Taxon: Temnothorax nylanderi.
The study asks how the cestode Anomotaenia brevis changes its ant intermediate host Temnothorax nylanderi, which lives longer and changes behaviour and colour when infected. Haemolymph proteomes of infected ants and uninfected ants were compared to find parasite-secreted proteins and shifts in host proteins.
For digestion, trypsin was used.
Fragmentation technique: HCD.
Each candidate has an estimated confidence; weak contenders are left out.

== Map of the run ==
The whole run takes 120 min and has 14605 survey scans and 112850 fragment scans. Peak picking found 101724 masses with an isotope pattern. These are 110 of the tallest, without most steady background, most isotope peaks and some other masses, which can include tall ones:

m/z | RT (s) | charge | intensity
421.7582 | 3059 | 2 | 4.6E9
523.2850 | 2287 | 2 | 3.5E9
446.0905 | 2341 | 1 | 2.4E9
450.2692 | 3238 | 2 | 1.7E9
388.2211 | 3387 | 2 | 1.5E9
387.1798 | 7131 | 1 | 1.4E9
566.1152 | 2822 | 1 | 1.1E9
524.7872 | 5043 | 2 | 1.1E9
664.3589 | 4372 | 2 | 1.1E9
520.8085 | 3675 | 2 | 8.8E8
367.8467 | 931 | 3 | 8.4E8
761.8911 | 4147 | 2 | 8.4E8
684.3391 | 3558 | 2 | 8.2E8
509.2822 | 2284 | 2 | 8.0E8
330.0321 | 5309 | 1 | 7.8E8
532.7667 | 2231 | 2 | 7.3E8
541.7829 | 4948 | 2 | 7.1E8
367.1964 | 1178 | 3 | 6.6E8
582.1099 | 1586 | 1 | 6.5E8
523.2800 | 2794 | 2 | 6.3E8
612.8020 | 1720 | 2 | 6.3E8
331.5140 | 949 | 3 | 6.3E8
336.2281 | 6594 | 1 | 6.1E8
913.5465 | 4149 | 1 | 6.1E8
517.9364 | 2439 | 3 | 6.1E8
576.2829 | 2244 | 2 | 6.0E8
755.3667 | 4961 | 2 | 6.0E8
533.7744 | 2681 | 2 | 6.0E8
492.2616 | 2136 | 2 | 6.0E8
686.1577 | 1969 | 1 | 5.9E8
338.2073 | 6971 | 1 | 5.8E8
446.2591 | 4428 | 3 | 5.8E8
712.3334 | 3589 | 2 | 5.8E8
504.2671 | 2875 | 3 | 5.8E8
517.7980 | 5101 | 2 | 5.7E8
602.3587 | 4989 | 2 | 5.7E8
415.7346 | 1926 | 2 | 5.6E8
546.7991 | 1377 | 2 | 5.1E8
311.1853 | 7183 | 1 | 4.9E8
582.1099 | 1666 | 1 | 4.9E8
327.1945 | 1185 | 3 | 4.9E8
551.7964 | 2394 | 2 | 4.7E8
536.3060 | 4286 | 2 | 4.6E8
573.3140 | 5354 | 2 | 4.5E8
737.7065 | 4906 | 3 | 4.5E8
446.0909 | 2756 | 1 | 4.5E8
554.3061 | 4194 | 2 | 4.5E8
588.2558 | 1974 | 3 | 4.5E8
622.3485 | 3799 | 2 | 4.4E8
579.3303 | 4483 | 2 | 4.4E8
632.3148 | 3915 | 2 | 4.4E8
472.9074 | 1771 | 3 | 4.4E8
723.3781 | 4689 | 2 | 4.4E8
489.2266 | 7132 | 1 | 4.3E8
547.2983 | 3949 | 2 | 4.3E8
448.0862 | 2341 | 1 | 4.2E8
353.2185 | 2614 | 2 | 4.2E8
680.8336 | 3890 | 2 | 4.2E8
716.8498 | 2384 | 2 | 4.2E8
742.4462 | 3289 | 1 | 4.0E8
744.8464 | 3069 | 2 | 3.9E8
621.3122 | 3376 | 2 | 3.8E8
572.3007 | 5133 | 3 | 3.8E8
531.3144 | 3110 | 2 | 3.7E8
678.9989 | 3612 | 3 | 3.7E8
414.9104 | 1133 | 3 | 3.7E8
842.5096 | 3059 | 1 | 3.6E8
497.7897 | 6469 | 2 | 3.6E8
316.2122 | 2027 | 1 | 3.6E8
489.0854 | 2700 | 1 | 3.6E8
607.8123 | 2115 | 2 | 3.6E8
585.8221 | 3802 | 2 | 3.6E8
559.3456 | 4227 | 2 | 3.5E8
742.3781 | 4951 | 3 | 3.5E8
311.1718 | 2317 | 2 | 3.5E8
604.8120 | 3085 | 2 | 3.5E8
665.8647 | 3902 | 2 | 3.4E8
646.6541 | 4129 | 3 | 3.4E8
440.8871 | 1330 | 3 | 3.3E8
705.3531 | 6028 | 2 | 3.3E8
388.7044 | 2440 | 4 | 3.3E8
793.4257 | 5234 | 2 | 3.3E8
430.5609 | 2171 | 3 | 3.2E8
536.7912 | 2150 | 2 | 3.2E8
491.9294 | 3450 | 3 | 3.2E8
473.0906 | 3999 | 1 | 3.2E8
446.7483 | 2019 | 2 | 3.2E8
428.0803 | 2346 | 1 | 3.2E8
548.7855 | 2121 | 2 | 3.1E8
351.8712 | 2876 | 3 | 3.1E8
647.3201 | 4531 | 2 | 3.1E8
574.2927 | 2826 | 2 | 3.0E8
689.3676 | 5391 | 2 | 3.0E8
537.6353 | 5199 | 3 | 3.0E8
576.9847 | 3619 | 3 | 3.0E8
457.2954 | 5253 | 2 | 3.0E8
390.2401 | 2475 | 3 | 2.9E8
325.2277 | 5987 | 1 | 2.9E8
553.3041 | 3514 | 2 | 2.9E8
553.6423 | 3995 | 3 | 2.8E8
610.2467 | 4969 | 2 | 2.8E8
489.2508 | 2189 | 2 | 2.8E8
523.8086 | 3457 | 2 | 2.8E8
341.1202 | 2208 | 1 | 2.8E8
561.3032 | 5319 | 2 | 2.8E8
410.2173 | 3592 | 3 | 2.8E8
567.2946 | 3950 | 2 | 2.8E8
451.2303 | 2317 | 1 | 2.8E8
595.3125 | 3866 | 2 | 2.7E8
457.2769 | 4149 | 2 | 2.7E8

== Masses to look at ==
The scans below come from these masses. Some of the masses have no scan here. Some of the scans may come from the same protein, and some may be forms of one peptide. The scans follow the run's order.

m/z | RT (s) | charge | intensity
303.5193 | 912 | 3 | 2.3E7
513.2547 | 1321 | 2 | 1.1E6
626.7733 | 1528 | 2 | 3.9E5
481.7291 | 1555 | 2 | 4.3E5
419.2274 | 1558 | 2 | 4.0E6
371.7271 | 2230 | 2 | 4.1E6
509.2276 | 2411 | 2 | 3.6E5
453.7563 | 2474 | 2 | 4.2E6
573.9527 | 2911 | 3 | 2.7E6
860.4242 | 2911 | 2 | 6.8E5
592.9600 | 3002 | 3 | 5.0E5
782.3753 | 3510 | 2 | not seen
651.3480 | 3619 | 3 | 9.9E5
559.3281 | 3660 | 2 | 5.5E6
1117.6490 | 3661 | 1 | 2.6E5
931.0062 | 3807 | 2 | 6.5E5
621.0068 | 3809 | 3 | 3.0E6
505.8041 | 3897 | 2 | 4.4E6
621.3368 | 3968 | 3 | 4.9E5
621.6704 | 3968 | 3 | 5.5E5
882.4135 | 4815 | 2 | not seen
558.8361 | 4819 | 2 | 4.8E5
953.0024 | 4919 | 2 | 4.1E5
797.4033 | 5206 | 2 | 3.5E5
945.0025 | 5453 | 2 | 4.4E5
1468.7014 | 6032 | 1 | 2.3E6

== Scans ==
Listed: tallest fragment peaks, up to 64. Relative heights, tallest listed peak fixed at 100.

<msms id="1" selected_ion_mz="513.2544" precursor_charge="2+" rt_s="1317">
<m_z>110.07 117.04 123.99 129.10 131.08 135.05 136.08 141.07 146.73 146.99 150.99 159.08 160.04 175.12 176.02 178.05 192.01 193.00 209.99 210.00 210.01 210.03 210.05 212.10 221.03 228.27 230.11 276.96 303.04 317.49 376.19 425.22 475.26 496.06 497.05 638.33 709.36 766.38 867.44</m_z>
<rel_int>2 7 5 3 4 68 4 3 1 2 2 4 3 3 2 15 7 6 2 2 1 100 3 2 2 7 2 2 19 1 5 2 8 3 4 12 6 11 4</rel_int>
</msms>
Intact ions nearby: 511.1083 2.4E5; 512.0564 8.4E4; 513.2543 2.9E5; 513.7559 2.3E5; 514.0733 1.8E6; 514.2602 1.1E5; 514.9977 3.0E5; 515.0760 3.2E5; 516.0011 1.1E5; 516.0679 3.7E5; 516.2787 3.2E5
Proposed sequence: GTTGAYVSNR (99%)
From: proteasome endopeptidase complex (LOC112456987, A0A6J1Q0A3, Temnothorax curvispinosus)
Peaks accounted for: 638.33: y5, 766.38: y7, 475.26: y4, 709.36: y6, 376.19: y3, 867.44: y8, 159.08: b2, 136.08: imm. Y, 131.08: a2, 175.12: y1, 141.07: b2-18, 425.22: y8-18^2

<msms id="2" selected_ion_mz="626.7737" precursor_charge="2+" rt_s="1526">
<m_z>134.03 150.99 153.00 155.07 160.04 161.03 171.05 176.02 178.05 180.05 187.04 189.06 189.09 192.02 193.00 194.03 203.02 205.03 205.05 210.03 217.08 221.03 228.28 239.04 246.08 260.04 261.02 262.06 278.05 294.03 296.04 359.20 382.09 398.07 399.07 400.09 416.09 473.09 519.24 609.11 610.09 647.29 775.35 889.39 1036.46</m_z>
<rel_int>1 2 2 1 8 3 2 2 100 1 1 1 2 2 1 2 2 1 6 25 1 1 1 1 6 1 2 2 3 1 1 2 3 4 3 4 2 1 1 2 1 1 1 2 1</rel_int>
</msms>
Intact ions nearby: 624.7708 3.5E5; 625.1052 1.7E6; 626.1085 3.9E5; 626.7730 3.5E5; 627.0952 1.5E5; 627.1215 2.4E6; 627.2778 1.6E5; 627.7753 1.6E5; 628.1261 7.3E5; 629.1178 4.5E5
Proposed sequence: SEFNQQC[Carbamidomethyl]PSR (90%)
From: Angiotensin-converting enzyme 2-like isoform X1 (LOC112466418, A0A6J1RBG5, Temnothorax curvispinosus)
Peaks accounted for: 359.20: y3, 189.09: a2, 889.39: y7, 775.35: y6, 519.24: y4, 217.08: b2, 647.29: y5, 1036.46: y8

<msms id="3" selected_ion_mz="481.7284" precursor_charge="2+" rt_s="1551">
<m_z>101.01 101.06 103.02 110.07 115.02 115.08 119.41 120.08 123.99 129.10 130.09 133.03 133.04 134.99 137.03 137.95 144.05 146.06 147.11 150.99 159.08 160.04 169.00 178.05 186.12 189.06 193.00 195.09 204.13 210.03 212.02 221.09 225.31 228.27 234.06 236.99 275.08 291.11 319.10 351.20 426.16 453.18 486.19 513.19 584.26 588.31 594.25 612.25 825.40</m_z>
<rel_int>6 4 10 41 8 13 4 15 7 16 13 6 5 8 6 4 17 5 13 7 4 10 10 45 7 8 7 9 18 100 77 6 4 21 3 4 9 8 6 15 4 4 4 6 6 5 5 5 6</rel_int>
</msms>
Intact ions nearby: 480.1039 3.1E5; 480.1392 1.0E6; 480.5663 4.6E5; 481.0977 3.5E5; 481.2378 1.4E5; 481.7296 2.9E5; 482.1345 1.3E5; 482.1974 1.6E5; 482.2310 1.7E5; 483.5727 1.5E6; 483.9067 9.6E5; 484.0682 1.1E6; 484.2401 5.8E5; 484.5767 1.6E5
Proposed sequence: HGAC[Carbamidomethyl]SVFGK (99%)
From: F-actin-capping protein subunit alpha (LOC112460007, A0A6J1QCY7, Temnothorax curvispinosus)
Peaks accounted for: 110.07: imm. H, 204.13: y2, 129.10: y1-18, 120.08: imm. F, 351.20: y3, 147.11: y1, 130.09: y1-17, 195.09: b2, 186.12: y2-18, 825.40: y8, 513.19: b5, 584.26: a6, 612.25: b6, 133.04: imm. C(cam), 594.25: b6-18, 426.16: b4

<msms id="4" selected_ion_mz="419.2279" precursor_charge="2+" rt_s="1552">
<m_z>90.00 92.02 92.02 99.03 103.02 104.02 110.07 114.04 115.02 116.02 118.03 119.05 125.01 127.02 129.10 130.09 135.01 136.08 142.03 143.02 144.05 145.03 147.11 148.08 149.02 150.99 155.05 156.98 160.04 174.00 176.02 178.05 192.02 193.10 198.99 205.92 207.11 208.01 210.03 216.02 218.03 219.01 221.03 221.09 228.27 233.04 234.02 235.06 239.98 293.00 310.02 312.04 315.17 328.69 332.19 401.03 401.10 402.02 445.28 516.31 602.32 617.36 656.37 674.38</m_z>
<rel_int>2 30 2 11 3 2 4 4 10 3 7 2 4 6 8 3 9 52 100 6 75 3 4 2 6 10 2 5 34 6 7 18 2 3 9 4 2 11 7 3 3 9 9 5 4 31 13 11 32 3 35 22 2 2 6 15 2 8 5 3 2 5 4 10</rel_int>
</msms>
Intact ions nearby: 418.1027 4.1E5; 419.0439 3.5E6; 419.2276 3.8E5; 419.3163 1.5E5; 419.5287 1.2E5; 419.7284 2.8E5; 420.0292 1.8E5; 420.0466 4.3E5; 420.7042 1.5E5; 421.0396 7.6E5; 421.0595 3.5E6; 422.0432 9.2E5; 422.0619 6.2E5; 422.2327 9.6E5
Proposed sequence: YGTALGQK (90%)
From: 3-ketoacyl-CoA thiolase, mitochondrial (LOC112452516, A0A6J1PH02, Temnothorax curvispinosus)
Peaks accounted for: 136.08: imm. Y, 674.38: y7, 129.10: y1-18, 332.19: y3, 221.09: b2, 445.28: y4, 617.36: y6, 656.37: y7-18, 147.11: y1, 193.10: a2, 516.31: y5, 130.09: y1-17, 328.69: y7-18^2, 315.17: y3-17

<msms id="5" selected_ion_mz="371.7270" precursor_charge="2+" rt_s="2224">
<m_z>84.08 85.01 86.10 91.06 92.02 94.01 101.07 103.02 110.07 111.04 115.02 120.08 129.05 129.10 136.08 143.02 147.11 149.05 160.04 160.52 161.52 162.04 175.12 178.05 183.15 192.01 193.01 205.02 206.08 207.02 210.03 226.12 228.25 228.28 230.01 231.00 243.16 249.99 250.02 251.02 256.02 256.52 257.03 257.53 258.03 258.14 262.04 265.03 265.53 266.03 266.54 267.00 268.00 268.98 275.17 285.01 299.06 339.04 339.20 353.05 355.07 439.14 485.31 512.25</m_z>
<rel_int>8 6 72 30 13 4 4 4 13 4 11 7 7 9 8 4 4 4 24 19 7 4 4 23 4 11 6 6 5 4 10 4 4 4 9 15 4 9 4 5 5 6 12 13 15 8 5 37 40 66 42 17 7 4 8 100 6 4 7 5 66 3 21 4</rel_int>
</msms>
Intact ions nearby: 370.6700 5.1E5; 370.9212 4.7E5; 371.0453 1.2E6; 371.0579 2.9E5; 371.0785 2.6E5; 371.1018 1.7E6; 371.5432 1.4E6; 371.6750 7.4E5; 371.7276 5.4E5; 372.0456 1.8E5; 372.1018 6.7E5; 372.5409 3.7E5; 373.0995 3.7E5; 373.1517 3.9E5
Proposed sequence: no reliable match

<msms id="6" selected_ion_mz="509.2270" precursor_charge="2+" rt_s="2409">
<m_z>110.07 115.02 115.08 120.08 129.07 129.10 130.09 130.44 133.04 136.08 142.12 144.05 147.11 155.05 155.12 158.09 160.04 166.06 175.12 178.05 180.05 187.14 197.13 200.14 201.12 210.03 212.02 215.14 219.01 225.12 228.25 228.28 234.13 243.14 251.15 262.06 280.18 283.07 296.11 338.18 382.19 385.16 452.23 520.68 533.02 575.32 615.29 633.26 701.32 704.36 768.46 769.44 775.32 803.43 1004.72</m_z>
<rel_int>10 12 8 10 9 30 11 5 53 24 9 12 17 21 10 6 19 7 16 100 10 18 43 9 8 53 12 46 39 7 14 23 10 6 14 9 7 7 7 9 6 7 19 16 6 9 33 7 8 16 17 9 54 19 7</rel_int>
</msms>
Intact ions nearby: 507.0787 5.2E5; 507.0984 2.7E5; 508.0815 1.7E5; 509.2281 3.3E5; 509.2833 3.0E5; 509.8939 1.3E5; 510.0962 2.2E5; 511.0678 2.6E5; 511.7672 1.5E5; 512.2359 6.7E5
Proposed sequence: EIC[Carbamidomethyl]YNYR (99%)
From: proteasome endopeptidase complex (LOC112456987, A0A6J1Q0A3, Temnothorax curvispinosus)
Peaks accounted for: 775.32: y5, 133.04: imm. C(cam), 215.14: a2, 615.29: y4, 136.08: imm. Y, 452.23: y3, 175.12: y1, 338.18: y2, 225.12: b2-18, 385.16: b3-18, 243.14: b2, 158.09: y1-17

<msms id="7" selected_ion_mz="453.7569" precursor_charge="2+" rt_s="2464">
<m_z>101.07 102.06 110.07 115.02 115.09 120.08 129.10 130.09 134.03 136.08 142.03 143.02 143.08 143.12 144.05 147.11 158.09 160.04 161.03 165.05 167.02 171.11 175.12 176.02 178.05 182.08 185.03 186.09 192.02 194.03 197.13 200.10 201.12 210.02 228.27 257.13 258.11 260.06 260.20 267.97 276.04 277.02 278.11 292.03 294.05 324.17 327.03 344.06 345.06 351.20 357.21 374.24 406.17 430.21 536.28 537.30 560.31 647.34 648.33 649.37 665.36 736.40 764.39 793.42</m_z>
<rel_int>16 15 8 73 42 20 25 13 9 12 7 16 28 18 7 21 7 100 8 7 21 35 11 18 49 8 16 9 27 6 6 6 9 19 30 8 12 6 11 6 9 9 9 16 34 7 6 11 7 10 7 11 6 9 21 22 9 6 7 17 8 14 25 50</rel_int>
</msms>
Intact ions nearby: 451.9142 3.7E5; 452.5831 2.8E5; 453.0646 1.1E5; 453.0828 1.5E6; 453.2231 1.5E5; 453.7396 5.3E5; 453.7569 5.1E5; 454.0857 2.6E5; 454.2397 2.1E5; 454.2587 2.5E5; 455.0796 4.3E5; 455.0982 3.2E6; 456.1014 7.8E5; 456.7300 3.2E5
Proposed sequence: LGAQYNLK (99%)
From: 3-ketoacyl-CoA thiolase, mitochondrial (LOC112452516, A0A6J1PH02, Temnothorax curvispinosus)
Peaks accounted for: 793.42: y7, 171.11: b2, 129.10: y1-18, 537.30: y4, 147.11: y1, 143.12: a2, 101.07: imm. Q, 736.40: y6, 130.09: y1-17, 136.08: imm. Y, 374.24: y3, 260.20: y2, 257.13: internal GAQ, 665.36: y5, 648.33: y5-17, 357.21: y3-17, 406.17: internal QYN
Probably mixed in: AADLGQGFK/2 at m/z 453.74, with 143.08: b2, 258.11: b3, 351.20: y3, 536.28: y5, 649.37: y6, 764.39: y7

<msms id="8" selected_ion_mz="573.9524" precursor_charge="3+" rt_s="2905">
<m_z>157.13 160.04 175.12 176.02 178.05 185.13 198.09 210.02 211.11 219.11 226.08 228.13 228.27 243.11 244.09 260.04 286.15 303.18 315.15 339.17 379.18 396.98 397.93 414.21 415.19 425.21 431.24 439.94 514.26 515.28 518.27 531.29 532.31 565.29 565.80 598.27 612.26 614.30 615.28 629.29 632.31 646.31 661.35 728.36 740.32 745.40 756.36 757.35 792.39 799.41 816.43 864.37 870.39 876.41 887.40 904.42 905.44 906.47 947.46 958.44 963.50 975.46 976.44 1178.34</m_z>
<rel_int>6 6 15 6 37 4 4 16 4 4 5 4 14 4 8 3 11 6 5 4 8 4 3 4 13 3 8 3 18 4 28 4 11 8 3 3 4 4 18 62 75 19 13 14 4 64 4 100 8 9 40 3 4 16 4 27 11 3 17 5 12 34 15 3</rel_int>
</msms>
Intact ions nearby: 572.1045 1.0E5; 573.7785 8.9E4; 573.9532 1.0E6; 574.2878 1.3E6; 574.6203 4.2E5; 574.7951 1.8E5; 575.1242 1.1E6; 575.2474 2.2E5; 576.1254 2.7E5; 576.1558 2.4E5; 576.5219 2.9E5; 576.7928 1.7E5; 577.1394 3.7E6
Proposed sequence: REEVDQFALNSQQR (99%)
From: 3-ketoacyl-CoA thiolase, mitochondrial (LOC112452516, A0A6J1PH02, Temnothorax curvispinosus)
Peaks accounted for: 757.35: b6, 632.31: y5, 745.40: y6, 629.29: b5, 816.43: y7, 975.46: b8, 518.27: y4, 904.42: b7, 514.26: b4, 615.28: y5-17, 947.46: a8, 175.12: y1, 415.19: b3, 963.50: y8, 286.15: b2, 799.41: y7-17, 244.09: internal DQ, 431.24: y3, 379.18: b6^2, 157.13: internal AL-28, 303.18: y2, 315.15: b5^2, 228.13: internal LN, 414.21: y3-17, 219.11: internal FA, 740.32: b6-17, 614.30: y5-18, 612.26: b5-17, 887.40: b7-17, 185.13: internal AL

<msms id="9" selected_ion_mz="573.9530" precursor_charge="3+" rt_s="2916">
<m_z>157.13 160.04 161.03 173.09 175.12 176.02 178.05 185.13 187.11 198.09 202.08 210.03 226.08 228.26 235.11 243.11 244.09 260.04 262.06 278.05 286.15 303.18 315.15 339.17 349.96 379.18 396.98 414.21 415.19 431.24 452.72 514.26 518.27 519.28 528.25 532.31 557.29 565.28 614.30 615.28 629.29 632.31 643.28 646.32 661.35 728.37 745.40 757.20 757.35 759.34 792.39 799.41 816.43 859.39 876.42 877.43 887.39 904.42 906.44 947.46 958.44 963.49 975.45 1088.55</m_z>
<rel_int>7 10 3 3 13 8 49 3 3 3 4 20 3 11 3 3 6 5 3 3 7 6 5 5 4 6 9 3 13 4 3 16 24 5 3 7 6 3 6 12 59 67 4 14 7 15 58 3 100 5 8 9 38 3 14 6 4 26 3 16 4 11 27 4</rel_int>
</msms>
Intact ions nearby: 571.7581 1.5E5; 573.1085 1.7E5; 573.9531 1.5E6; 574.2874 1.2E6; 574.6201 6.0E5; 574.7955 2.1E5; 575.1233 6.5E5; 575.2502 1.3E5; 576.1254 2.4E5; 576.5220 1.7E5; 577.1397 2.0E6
The same precursor as scan 8 and at about the same time. Recurring here: scan 8's y1, y2, y3, y4, y5, y6, y7 and y8.
Proposed sequence: REEVDQFALNSQQR (99%)
From: 3-ketoacyl-CoA thiolase, mitochondrial (LOC112452516, A0A6J1PH02, Temnothorax curvispinosus)
Peaks accounted for: 757.35: b6, 632.31: y5, 629.29: b5, 745.40: y6, 816.43: y7, 975.45: b8, 904.42: b7, 518.27: y4, 947.46: a8, 514.26: b4, 728.37: y6-17, 876.42: a7, 415.19: b3, 175.12: y1, 615.28: y5-17, 963.49: y8, 799.41: y7-17, 286.15: b2, 157.13: internal AL-28, 379.18: b6^2, 303.18: y2, 614.30: y5-18, 244.09: internal DQ, 315.15: b5^2, 431.24: y3, 1088.55: b9, 958.44: b8-17, 887.39: b7-17, 202.08: internal NS, 452.72: b7^2, 185.13: internal AL, 414.21: y3-17

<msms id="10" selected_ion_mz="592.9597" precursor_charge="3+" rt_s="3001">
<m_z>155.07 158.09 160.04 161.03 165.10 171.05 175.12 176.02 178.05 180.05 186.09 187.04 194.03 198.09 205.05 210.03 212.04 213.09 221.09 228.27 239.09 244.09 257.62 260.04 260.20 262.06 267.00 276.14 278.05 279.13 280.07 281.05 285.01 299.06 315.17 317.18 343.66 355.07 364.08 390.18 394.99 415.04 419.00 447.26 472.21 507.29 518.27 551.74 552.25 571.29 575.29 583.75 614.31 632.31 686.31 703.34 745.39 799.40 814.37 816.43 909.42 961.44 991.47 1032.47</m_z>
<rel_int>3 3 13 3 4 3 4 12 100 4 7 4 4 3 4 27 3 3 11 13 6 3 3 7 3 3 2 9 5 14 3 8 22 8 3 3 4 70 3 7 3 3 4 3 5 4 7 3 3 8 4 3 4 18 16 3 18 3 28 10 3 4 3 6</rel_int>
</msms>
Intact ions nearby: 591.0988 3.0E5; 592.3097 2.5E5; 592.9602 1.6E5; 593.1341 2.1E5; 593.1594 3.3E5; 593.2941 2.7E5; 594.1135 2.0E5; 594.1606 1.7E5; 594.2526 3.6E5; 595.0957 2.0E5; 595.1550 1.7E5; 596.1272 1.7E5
Proposed sequence: [Carbamidomethyl]-REEVDQFALNSQQR (45%); RE[Carbamidomethyl]EVDQFALNSQQR (15%); REE[Carbamidomethyl]VDQFALNSQQR (10%); another sequence or form (30%)
From: 3-ketoacyl-CoA thiolase, mitochondrial (LOC112452516, A0A6J1PH02, Temnothorax curvispinosus), if the peptide is right
Fragments explained for the first candidate: 814.37: b6, 632.31: y5, 745.39: y6, 686.31: b5, 816.43: y7, 571.29: b4, 518.27: y4, 1032.47: b8, 472.21: b3, 175.12: y1, 961.44: b7, 614.31: y5-18, 343.66: b5^2, 799.40: y7-17, 158.09: y1-17

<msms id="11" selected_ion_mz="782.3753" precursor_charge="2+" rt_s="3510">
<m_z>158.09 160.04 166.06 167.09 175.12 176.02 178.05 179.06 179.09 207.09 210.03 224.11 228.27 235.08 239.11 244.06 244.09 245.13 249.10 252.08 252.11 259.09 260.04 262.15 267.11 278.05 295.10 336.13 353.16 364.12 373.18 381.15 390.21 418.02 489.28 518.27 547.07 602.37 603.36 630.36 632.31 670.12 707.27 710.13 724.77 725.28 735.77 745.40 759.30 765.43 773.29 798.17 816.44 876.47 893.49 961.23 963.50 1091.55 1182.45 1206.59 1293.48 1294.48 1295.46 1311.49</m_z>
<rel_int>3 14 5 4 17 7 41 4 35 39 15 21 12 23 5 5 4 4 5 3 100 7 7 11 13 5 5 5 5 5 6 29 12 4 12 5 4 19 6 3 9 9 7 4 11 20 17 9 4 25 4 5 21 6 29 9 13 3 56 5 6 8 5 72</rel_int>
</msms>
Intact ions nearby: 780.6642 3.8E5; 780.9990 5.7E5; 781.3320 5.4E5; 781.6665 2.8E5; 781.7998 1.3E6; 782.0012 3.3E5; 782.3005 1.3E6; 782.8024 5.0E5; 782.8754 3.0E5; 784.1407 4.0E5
Relative to scan 8, the neutral mass is about 156.10 Da lighter. The peaks in common include that scan's y1, y4, y5, y6, y7 and y8. Shifted by that mass: that scan's b3 to 259.09 (b2 here).
Proposed sequence: EEVDQFALNSQQR (85%); another sequence or form (15%)
From: 3-ketoacyl-CoA thiolase, mitochondrial (LOC112452516, A0A6J1PH02, Temnothorax curvispinosus)
Peaks accounted for: 816.44: y7, 175.12: y1, 963.50: y8, 745.40: y6, 632.31: y5, 259.09: b2, 1206.59: y10, 518.27: y4, 1091.55: y9, 158.09: y1-17

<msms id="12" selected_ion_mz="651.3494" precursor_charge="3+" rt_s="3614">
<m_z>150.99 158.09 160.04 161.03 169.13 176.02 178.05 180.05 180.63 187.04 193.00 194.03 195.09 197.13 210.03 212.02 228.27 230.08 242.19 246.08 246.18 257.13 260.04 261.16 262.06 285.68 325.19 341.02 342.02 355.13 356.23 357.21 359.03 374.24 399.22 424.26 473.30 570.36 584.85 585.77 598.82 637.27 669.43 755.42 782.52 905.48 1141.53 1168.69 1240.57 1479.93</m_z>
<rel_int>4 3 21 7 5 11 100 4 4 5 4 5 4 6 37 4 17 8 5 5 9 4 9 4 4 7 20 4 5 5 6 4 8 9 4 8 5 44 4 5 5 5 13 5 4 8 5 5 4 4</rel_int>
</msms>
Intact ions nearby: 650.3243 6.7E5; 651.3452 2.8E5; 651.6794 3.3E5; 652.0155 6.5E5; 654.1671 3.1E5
Proposed sequence: AANDAGHFKEEIVPVQVK (99%)
From: 3-ketoacyl-CoA thiolase, mitochondrial (LOC112452516, A0A6J1PH02, Temnothorax curvispinosus)
Peaks accounted for: 570.36: y5, 325.19: internal PVQ, 669.43: y6, 246.18: y2, 374.24: y3, 905.48: y16^2, 424.26: internal VPVQ, 285.68: y5^2, 356.23: y3-18, 755.42: y13^2, 585.77: b11^2, 637.27: b7, 1168.69: y10, 355.13: b4-17, 473.30: y4, 357.21: y3-17, 584.85: y10^2, 257.13: b3, 782.52: y7

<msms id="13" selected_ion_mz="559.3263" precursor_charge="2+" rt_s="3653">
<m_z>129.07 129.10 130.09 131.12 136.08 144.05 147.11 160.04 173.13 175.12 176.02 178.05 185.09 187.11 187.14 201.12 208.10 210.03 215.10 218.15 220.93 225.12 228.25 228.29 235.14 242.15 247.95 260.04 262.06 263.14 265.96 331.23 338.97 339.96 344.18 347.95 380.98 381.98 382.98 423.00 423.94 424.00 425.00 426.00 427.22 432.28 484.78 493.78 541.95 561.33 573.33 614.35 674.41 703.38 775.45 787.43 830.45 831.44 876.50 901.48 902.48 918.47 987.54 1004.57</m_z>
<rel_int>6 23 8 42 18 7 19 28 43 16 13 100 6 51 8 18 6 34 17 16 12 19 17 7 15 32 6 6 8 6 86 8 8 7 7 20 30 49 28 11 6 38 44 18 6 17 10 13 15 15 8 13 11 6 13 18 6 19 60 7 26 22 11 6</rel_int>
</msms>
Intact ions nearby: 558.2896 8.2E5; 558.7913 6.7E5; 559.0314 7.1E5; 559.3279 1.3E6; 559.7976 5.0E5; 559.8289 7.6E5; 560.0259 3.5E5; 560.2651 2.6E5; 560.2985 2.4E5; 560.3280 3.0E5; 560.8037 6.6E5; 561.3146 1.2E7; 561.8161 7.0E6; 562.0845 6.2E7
Proposed sequence: IQTTLETLAK (99%)
From: 3-ketoacyl-CoA thiolase, mitochondrial (LOC112452516, A0A6J1PH02, Temnothorax curvispinosus)
Peaks accounted for: 876.50: y8, 242.15: b2, 129.10: y1-18, 225.12: b2-17, 147.11: y1, 787.43: b7, 201.12: y2-17, 432.28: y4, 218.15: y2, 561.33: y5, 775.45: y7, 493.78: y9-18^2, 674.41: y6, 987.54: y9-17, 331.23: y3, 130.09: y1-17, 344.18: internal TLE, 427.22: b4-17, 1004.57: y9

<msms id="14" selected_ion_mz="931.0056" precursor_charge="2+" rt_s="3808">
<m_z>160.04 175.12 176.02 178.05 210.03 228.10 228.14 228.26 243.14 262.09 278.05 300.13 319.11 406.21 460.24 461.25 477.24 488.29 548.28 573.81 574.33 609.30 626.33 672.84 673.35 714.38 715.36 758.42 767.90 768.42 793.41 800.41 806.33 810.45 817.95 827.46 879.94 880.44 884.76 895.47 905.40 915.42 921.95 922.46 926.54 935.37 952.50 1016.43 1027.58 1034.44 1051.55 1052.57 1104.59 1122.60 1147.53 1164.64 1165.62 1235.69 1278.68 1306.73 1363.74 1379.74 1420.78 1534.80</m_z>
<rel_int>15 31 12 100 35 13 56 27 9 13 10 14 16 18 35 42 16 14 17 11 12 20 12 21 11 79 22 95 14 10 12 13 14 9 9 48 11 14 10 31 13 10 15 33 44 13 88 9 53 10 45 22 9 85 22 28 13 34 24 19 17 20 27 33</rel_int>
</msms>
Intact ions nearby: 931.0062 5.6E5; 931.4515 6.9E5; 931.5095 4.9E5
Proposed sequence: LNVNGGAIAVGHPLAASGSR (99%)
From: 3-ketoacyl-CoA thiolase, mitochondrial (LOC112452516, A0A6J1PH02, Temnothorax curvispinosus)
Peaks accounted for: 758.42: y8, 952.50: y10, 1122.60: y12, 228.14: b2, 1051.55: y11, 1235.69: y13, 1534.80: y17, 895.47: y9, 175.12: y1, 1420.78: y16, 609.30: b7-17, 1306.73: y14, 406.21: y4, 548.28: y6, 1363.74: y15, 477.24: y5, 767.90: y17^2, 300.13: internal NGGA, 793.41: b9-17, 626.33: b7, 1104.59: y12-18, 810.45: b9
Probably mixed in: TC[Carbamidomethyl]GYTNHTVLPEALER/2 at m/z 930.95, with 262.09: b2, 319.11: b3, 488.29: y4, 714.38: y6, 827.46: y7, 926.54: y8, 935.37: b8, 1027.58: y9, 1034.44: b9, 1147.53: b10, 1164.64: y10, 1278.68: y11, 1379.74: y12

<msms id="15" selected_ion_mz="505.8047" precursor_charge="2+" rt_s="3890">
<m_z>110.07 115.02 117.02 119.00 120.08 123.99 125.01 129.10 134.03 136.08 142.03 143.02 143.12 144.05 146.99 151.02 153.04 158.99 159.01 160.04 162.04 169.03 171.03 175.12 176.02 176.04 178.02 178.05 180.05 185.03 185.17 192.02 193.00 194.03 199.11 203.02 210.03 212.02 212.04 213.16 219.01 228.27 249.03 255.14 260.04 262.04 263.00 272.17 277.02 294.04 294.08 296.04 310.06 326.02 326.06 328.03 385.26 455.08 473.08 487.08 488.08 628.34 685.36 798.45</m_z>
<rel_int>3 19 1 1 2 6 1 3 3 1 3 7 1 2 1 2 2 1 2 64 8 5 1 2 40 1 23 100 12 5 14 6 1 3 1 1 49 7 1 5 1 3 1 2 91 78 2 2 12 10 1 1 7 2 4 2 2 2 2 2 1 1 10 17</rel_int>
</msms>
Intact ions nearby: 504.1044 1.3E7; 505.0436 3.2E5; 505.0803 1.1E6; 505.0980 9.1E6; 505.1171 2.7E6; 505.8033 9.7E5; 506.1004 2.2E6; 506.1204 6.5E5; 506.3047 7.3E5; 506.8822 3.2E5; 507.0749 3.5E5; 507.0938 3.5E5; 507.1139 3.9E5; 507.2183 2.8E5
Proposed sequence: VILGNELPR (90%)
From: proteasome endopeptidase complex (LOC112456987, A0A6J1Q0A3, Temnothorax curvispinosus)
Peaks accounted for: 798.45: y7, 185.17: a2, 685.36: y6, 213.16: b2, 255.14: y2-17, 175.12: y1, 272.17: y2, 385.26: y3, 628.34: y5

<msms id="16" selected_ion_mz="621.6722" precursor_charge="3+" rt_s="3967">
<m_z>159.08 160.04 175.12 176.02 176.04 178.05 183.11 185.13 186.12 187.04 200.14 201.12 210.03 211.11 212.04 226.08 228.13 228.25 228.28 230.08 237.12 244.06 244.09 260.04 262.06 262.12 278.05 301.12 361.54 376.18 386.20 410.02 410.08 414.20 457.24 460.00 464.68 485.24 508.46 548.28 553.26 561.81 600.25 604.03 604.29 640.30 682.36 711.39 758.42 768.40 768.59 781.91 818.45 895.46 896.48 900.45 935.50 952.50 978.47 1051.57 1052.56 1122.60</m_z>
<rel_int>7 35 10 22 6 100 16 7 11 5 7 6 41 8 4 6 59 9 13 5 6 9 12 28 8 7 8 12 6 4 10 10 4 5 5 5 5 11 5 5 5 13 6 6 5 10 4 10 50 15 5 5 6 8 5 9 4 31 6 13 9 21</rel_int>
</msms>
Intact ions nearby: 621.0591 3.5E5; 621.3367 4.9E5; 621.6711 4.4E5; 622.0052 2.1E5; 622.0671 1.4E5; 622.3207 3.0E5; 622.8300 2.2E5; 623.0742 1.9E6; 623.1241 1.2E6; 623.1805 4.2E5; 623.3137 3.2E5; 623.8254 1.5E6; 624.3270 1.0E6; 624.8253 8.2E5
Proposed sequence: LNVN[Deamidated]GGAIAVGHPLAASGSR isolated at M+1 (90%)
From: 3-ketoacyl-CoA thiolase, mitochondrial (LOC112452516, A0A6J1PH02, Temnothorax curvispinosus)
Peaks accounted for: 228.13: b2, 758.42: y8, 952.50: y10, 1122.60: y12, 768.40: y17^2, 561.81: y12^2, 1051.57: y11, 301.12: internal N[Deamidated]GGA, 175.12: y1, 211.11: b2-17, 200.14: a2, 548.28: y6, 230.08: internal N[Deamidated]GG

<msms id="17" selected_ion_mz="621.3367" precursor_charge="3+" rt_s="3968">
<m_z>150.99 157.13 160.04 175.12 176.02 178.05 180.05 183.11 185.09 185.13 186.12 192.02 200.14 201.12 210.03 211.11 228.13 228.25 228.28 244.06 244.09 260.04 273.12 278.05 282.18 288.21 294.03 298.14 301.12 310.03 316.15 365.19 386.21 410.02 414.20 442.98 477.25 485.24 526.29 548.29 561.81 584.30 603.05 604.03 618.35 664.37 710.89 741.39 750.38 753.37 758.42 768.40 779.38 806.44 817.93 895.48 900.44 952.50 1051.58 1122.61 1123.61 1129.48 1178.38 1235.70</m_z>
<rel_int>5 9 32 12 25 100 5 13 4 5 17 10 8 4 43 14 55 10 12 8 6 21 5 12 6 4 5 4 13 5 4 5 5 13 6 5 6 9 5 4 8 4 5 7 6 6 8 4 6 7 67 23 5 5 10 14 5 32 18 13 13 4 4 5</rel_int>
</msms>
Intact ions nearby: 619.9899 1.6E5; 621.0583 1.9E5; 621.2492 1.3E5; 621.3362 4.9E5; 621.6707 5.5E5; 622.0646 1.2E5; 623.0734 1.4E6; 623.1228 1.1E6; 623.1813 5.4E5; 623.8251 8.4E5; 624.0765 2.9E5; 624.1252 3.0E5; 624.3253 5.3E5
Against scan 14, the neutral mass is about 0.99 Da heavier. Recurring here: scan 14's y5, y6, y8, y9, y10, y11, y12 and y13. Moved by the same mass, divided by the ion's charge: scan 14's y17^2 to 768.40.
Proposed sequence: LNVN[Deamidated]GGAIAVGHPLAASGSR (90%)
From: 3-ketoacyl-CoA thiolase, mitochondrial (LOC112452516, A0A6J1PH02, Temnothorax curvispinosus)
Peaks accounted for: 758.42: y8, 228.13: b2, 952.50: y10, 768.40: y17^2, 1051.58: y11, 211.11: b2-17, 895.48: y9, 1123.61: y12 13C, 301.12: internal N[Deamidated]GGA, 1122.61: y12, 175.12: y1, 817.93: y18^2, 200.14: a2, 561.81: y12^2, 710.89: y16^2, 618.35: y13^2, 477.25: y5, 282.18: internal PLA, 1235.70: y13, 526.29: y11^2, 365.19: internal AVGH, 548.29: y6, 741.39: y8-17

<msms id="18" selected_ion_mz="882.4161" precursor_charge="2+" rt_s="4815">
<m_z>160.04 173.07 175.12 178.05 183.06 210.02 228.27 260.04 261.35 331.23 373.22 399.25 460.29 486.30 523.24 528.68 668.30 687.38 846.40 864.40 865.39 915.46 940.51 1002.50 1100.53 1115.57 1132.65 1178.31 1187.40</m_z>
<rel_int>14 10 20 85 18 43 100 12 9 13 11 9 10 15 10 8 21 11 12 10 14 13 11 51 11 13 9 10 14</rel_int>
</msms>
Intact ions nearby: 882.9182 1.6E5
Proposed sequence: unidentified

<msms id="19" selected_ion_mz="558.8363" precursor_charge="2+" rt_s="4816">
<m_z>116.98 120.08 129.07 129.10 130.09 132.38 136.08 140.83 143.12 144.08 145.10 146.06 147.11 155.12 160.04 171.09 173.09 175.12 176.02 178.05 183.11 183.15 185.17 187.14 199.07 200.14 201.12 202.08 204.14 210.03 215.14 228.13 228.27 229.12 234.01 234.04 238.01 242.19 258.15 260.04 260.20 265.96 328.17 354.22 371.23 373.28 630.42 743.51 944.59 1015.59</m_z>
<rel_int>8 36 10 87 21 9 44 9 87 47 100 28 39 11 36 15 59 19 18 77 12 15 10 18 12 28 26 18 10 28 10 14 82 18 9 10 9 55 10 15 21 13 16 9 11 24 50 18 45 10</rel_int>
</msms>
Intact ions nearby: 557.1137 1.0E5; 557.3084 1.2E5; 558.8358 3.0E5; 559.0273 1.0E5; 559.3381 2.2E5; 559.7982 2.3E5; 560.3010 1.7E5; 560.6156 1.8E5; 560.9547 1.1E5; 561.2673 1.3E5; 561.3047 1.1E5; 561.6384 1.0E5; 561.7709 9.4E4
Proposed sequence: TASNLGSILLK (95%)
From: Angiotensin-converting enzyme 2-like isoform X1 (LOC112466418, A0A6J1RBG5, Temnothorax curvispinosus)
Peaks accounted for: 145.10: a2, 129.10: y1-18, 173.09: b2, 242.19: y2-18, 630.42: y6, 147.11: y1, 373.28: y3, 260.20: y2, 130.09: y1-17, 743.51: y7, 371.23: internal LGSI, 258.15: internal LGS

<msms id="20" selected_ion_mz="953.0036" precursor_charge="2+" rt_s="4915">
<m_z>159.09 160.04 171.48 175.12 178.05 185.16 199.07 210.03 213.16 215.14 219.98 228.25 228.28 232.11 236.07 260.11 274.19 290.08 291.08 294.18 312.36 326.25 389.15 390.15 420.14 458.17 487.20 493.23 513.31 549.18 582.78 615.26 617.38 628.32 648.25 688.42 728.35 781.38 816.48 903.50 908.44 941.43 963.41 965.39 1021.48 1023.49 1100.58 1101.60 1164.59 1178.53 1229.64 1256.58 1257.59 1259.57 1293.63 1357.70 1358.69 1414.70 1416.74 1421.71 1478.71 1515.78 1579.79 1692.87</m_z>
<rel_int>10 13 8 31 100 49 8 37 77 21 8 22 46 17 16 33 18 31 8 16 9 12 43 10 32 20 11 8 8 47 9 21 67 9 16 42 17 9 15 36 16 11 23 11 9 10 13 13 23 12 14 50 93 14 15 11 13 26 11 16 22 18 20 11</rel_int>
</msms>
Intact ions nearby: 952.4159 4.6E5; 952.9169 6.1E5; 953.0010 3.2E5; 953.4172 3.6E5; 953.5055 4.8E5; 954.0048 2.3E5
Proposed sequence: IVLTGGAENM[Oxidation]SQAPFVVR (99%)
From: 3-ketoacyl-CoA thiolase, mitochondrial (LOC112452516, A0A6J1PH02, Temnothorax curvispinosus)
Peaks accounted for: 213.16: b2, 617.38: y5, 185.16: a2, 688.42: y6, 903.50: y8, 175.12: y1, 1164.59: y10, 1478.71: y14, 274.19: y2, 1421.71: y13, 816.48: y7, 1293.63: y11, 1229.64: y11-64, 326.25: b3, 781.38: y15-18^2

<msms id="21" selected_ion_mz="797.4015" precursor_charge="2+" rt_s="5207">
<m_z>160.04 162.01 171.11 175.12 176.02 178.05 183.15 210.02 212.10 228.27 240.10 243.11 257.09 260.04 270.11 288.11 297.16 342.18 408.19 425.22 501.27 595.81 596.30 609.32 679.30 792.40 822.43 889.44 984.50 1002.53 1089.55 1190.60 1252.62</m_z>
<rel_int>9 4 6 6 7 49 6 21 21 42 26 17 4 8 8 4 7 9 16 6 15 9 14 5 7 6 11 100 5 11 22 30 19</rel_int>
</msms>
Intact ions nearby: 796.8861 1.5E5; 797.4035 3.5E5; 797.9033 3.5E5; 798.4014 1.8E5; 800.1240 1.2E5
Proposed sequence: GGQVYSIPIGGMC[Carbamidomethyl]VR (99%)
From: proteasome endopeptidase complex (LOC112456987, A0A6J1Q0A3, Temnothorax curvispinosus)
Peaks accounted for: 889.44: y8, 1089.55: y10, 1252.62: y11, 243.11: b3, 1002.53: y9, 342.18: b4, 679.30: y6, 175.12: y1

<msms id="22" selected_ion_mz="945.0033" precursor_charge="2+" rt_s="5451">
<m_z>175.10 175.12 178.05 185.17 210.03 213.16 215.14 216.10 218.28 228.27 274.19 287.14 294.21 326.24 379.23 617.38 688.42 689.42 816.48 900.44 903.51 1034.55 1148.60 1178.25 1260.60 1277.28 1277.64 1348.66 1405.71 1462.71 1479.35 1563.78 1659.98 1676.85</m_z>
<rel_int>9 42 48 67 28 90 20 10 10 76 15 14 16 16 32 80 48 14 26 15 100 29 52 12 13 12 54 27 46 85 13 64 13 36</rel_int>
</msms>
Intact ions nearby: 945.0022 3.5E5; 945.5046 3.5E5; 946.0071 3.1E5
Compared with scan 20, this peptide measures about 16.00 Da lighter. The peaks in common include that scan's b2, b3, y1, y2, y5, y6, y7 and y8. Shifted by that mass: scan 20's y10 to 1148.60, y11 to 1277.64, y13 to 1405.71, y14 to 1462.71.
Proposed sequence: IVLTGGAENMSQAPFVVR (99%)
From: 3-ketoacyl-CoA thiolase, mitochondrial (LOC112452516, A0A6J1PH02, Temnothorax curvispinosus)
Peaks accounted for: 903.51: y8, 213.16: b2, 1462.71: y14, 617.38: y5, 185.17: a2, 1563.78: y15, 1277.64: y11, 1148.60: y10, 688.42: y6, 1405.71: y13, 175.12: y1, 1676.85: y16, 1034.55: y9, 1348.66: y12, 816.48: y7, 215.14: internal LT, 326.24: b3, 274.19: y2, 287.14: internal SQA, 1260.60: y11-17, 216.10: internal SQ

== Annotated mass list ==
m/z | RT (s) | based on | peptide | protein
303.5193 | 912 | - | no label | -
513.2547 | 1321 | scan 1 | GTTGAYVSNR | proteasome endopeptidase complex (A0A6J1Q0A3)
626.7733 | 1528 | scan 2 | SEFNQQC[Carbamidomethyl]PSR | Angiotensin-converting enzyme 2-like isoform X1 (A0A6J1RBG5)
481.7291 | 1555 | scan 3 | HGAC[Carbamidomethyl]SVFGK | F-actin-capping protein subunit alpha (A0A6J1QCY7)
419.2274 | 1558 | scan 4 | YGTALGQK | 3-ketoacyl-CoA thiolase, mitochondrial (A0A6J1PH02)
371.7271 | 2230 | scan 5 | no label | -
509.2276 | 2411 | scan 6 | EIC[Carbamidomethyl]YNYR | proteasome endopeptidase complex (A0A6J1Q0A3)
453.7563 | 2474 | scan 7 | LGAQYNLK | 3-ketoacyl-CoA thiolase, mitochondrial (A0A6J1PH02)
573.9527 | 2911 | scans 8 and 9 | REEVDQFALNSQQR | 3-ketoacyl-CoA thiolase, mitochondrial (A0A6J1PH02)
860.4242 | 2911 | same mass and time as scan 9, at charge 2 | REEVDQFALNSQQR | 3-ketoacyl-CoA thiolase, mitochondrial (A0A6J1PH02)
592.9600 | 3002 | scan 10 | [Carbamidomethyl]-REEVDQFALNSQQR (only a guess) | 3-ketoacyl-CoA thiolase, mitochondrial (A0A6J1PH02), if the peptide is right
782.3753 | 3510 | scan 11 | EEVDQFALNSQQR | 3-ketoacyl-CoA thiolase, mitochondrial (A0A6J1PH02)
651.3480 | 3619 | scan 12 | AANDAGHFKEEIVPVQVK | 3-ketoacyl-CoA thiolase, mitochondrial (A0A6J1PH02)
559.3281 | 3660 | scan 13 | IQTTLETLAK | 3-ketoacyl-CoA thiolase, mitochondrial (A0A6J1PH02)
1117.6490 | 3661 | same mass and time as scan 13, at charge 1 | IQTTLETLAK | 3-ketoacyl-CoA thiolase, mitochondrial (A0A6J1PH02)
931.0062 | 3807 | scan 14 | LNVNGGAIAVGHPLAASGSR | 3-ketoacyl-CoA thiolase, mitochondrial (A0A6J1PH02)
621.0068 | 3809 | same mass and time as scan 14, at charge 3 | LNVNGGAIAVGHPLAASGSR | 3-ketoacyl-CoA thiolase, mitochondrial (A0A6J1PH02)
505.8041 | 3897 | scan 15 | VILGNELPR | proteasome endopeptidase complex (A0A6J1Q0A3)
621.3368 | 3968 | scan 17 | LNVN[Deamidated]GGAIAVGHPLAASGSR | 3-ketoacyl-CoA thiolase, mitochondrial (A0A6J1PH02)
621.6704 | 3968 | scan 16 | LNVN[Deamidated]GGAIAVGHPLAASGSR isolated at M+1 | 3-ketoacyl-CoA thiolase, mitochondrial (A0A6J1PH02)
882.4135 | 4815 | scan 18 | no label | -
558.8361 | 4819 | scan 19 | TASNLGSILLK | Angiotensin-converting enzyme 2-like isoform X1 (A0A6J1RBG5)
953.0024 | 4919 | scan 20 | IVLTGGAENM[Oxidation]SQAPFVVR | 3-ketoacyl-CoA thiolase, mitochondrial (A0A6J1PH02)
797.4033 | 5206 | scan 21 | GGQVYSIPIGGMC[Carbamidomethyl]VR | proteasome endopeptidase complex (A0A6J1Q0A3)
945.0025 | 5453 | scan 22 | IVLTGGAENMSQAPFVVR | 3-ketoacyl-CoA thiolase, mitochondrial (A0A6J1PH02)
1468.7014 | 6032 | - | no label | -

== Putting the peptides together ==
- Scans 1, 6, 15 and 21: 4 peptides of proteasome endopeptidase complex (LOC112456987, A0A6J1Q0A3, Temnothorax curvispinosus). These scans cover residues 51-60, 116-122, 139-153 and 219-227 of its 231 residues.
- Scans 2 and 19: 2 peptides of Angiotensin-converting enzyme 2-like isoform X1 (LOC112466418, A0A6J1RBG5, Temnothorax curvispinosus). These scans cover residues 299-309 and 320-329 of its 723 residues.
- Scans 4, 7, 8, 9, 11, 12, 13, 14, 16, 17, 20 and 22: 8 peptides of 3-ketoacyl-CoA thiolase, mitochondrial (LOC112452516, A0A6J1PH02, Temnothorax curvispinosus). These scans cover residues 115-132, 136-143, 170-191, 194-211, 227-236 and 343-362 of its 399 residues. Scan 10 may belong here too.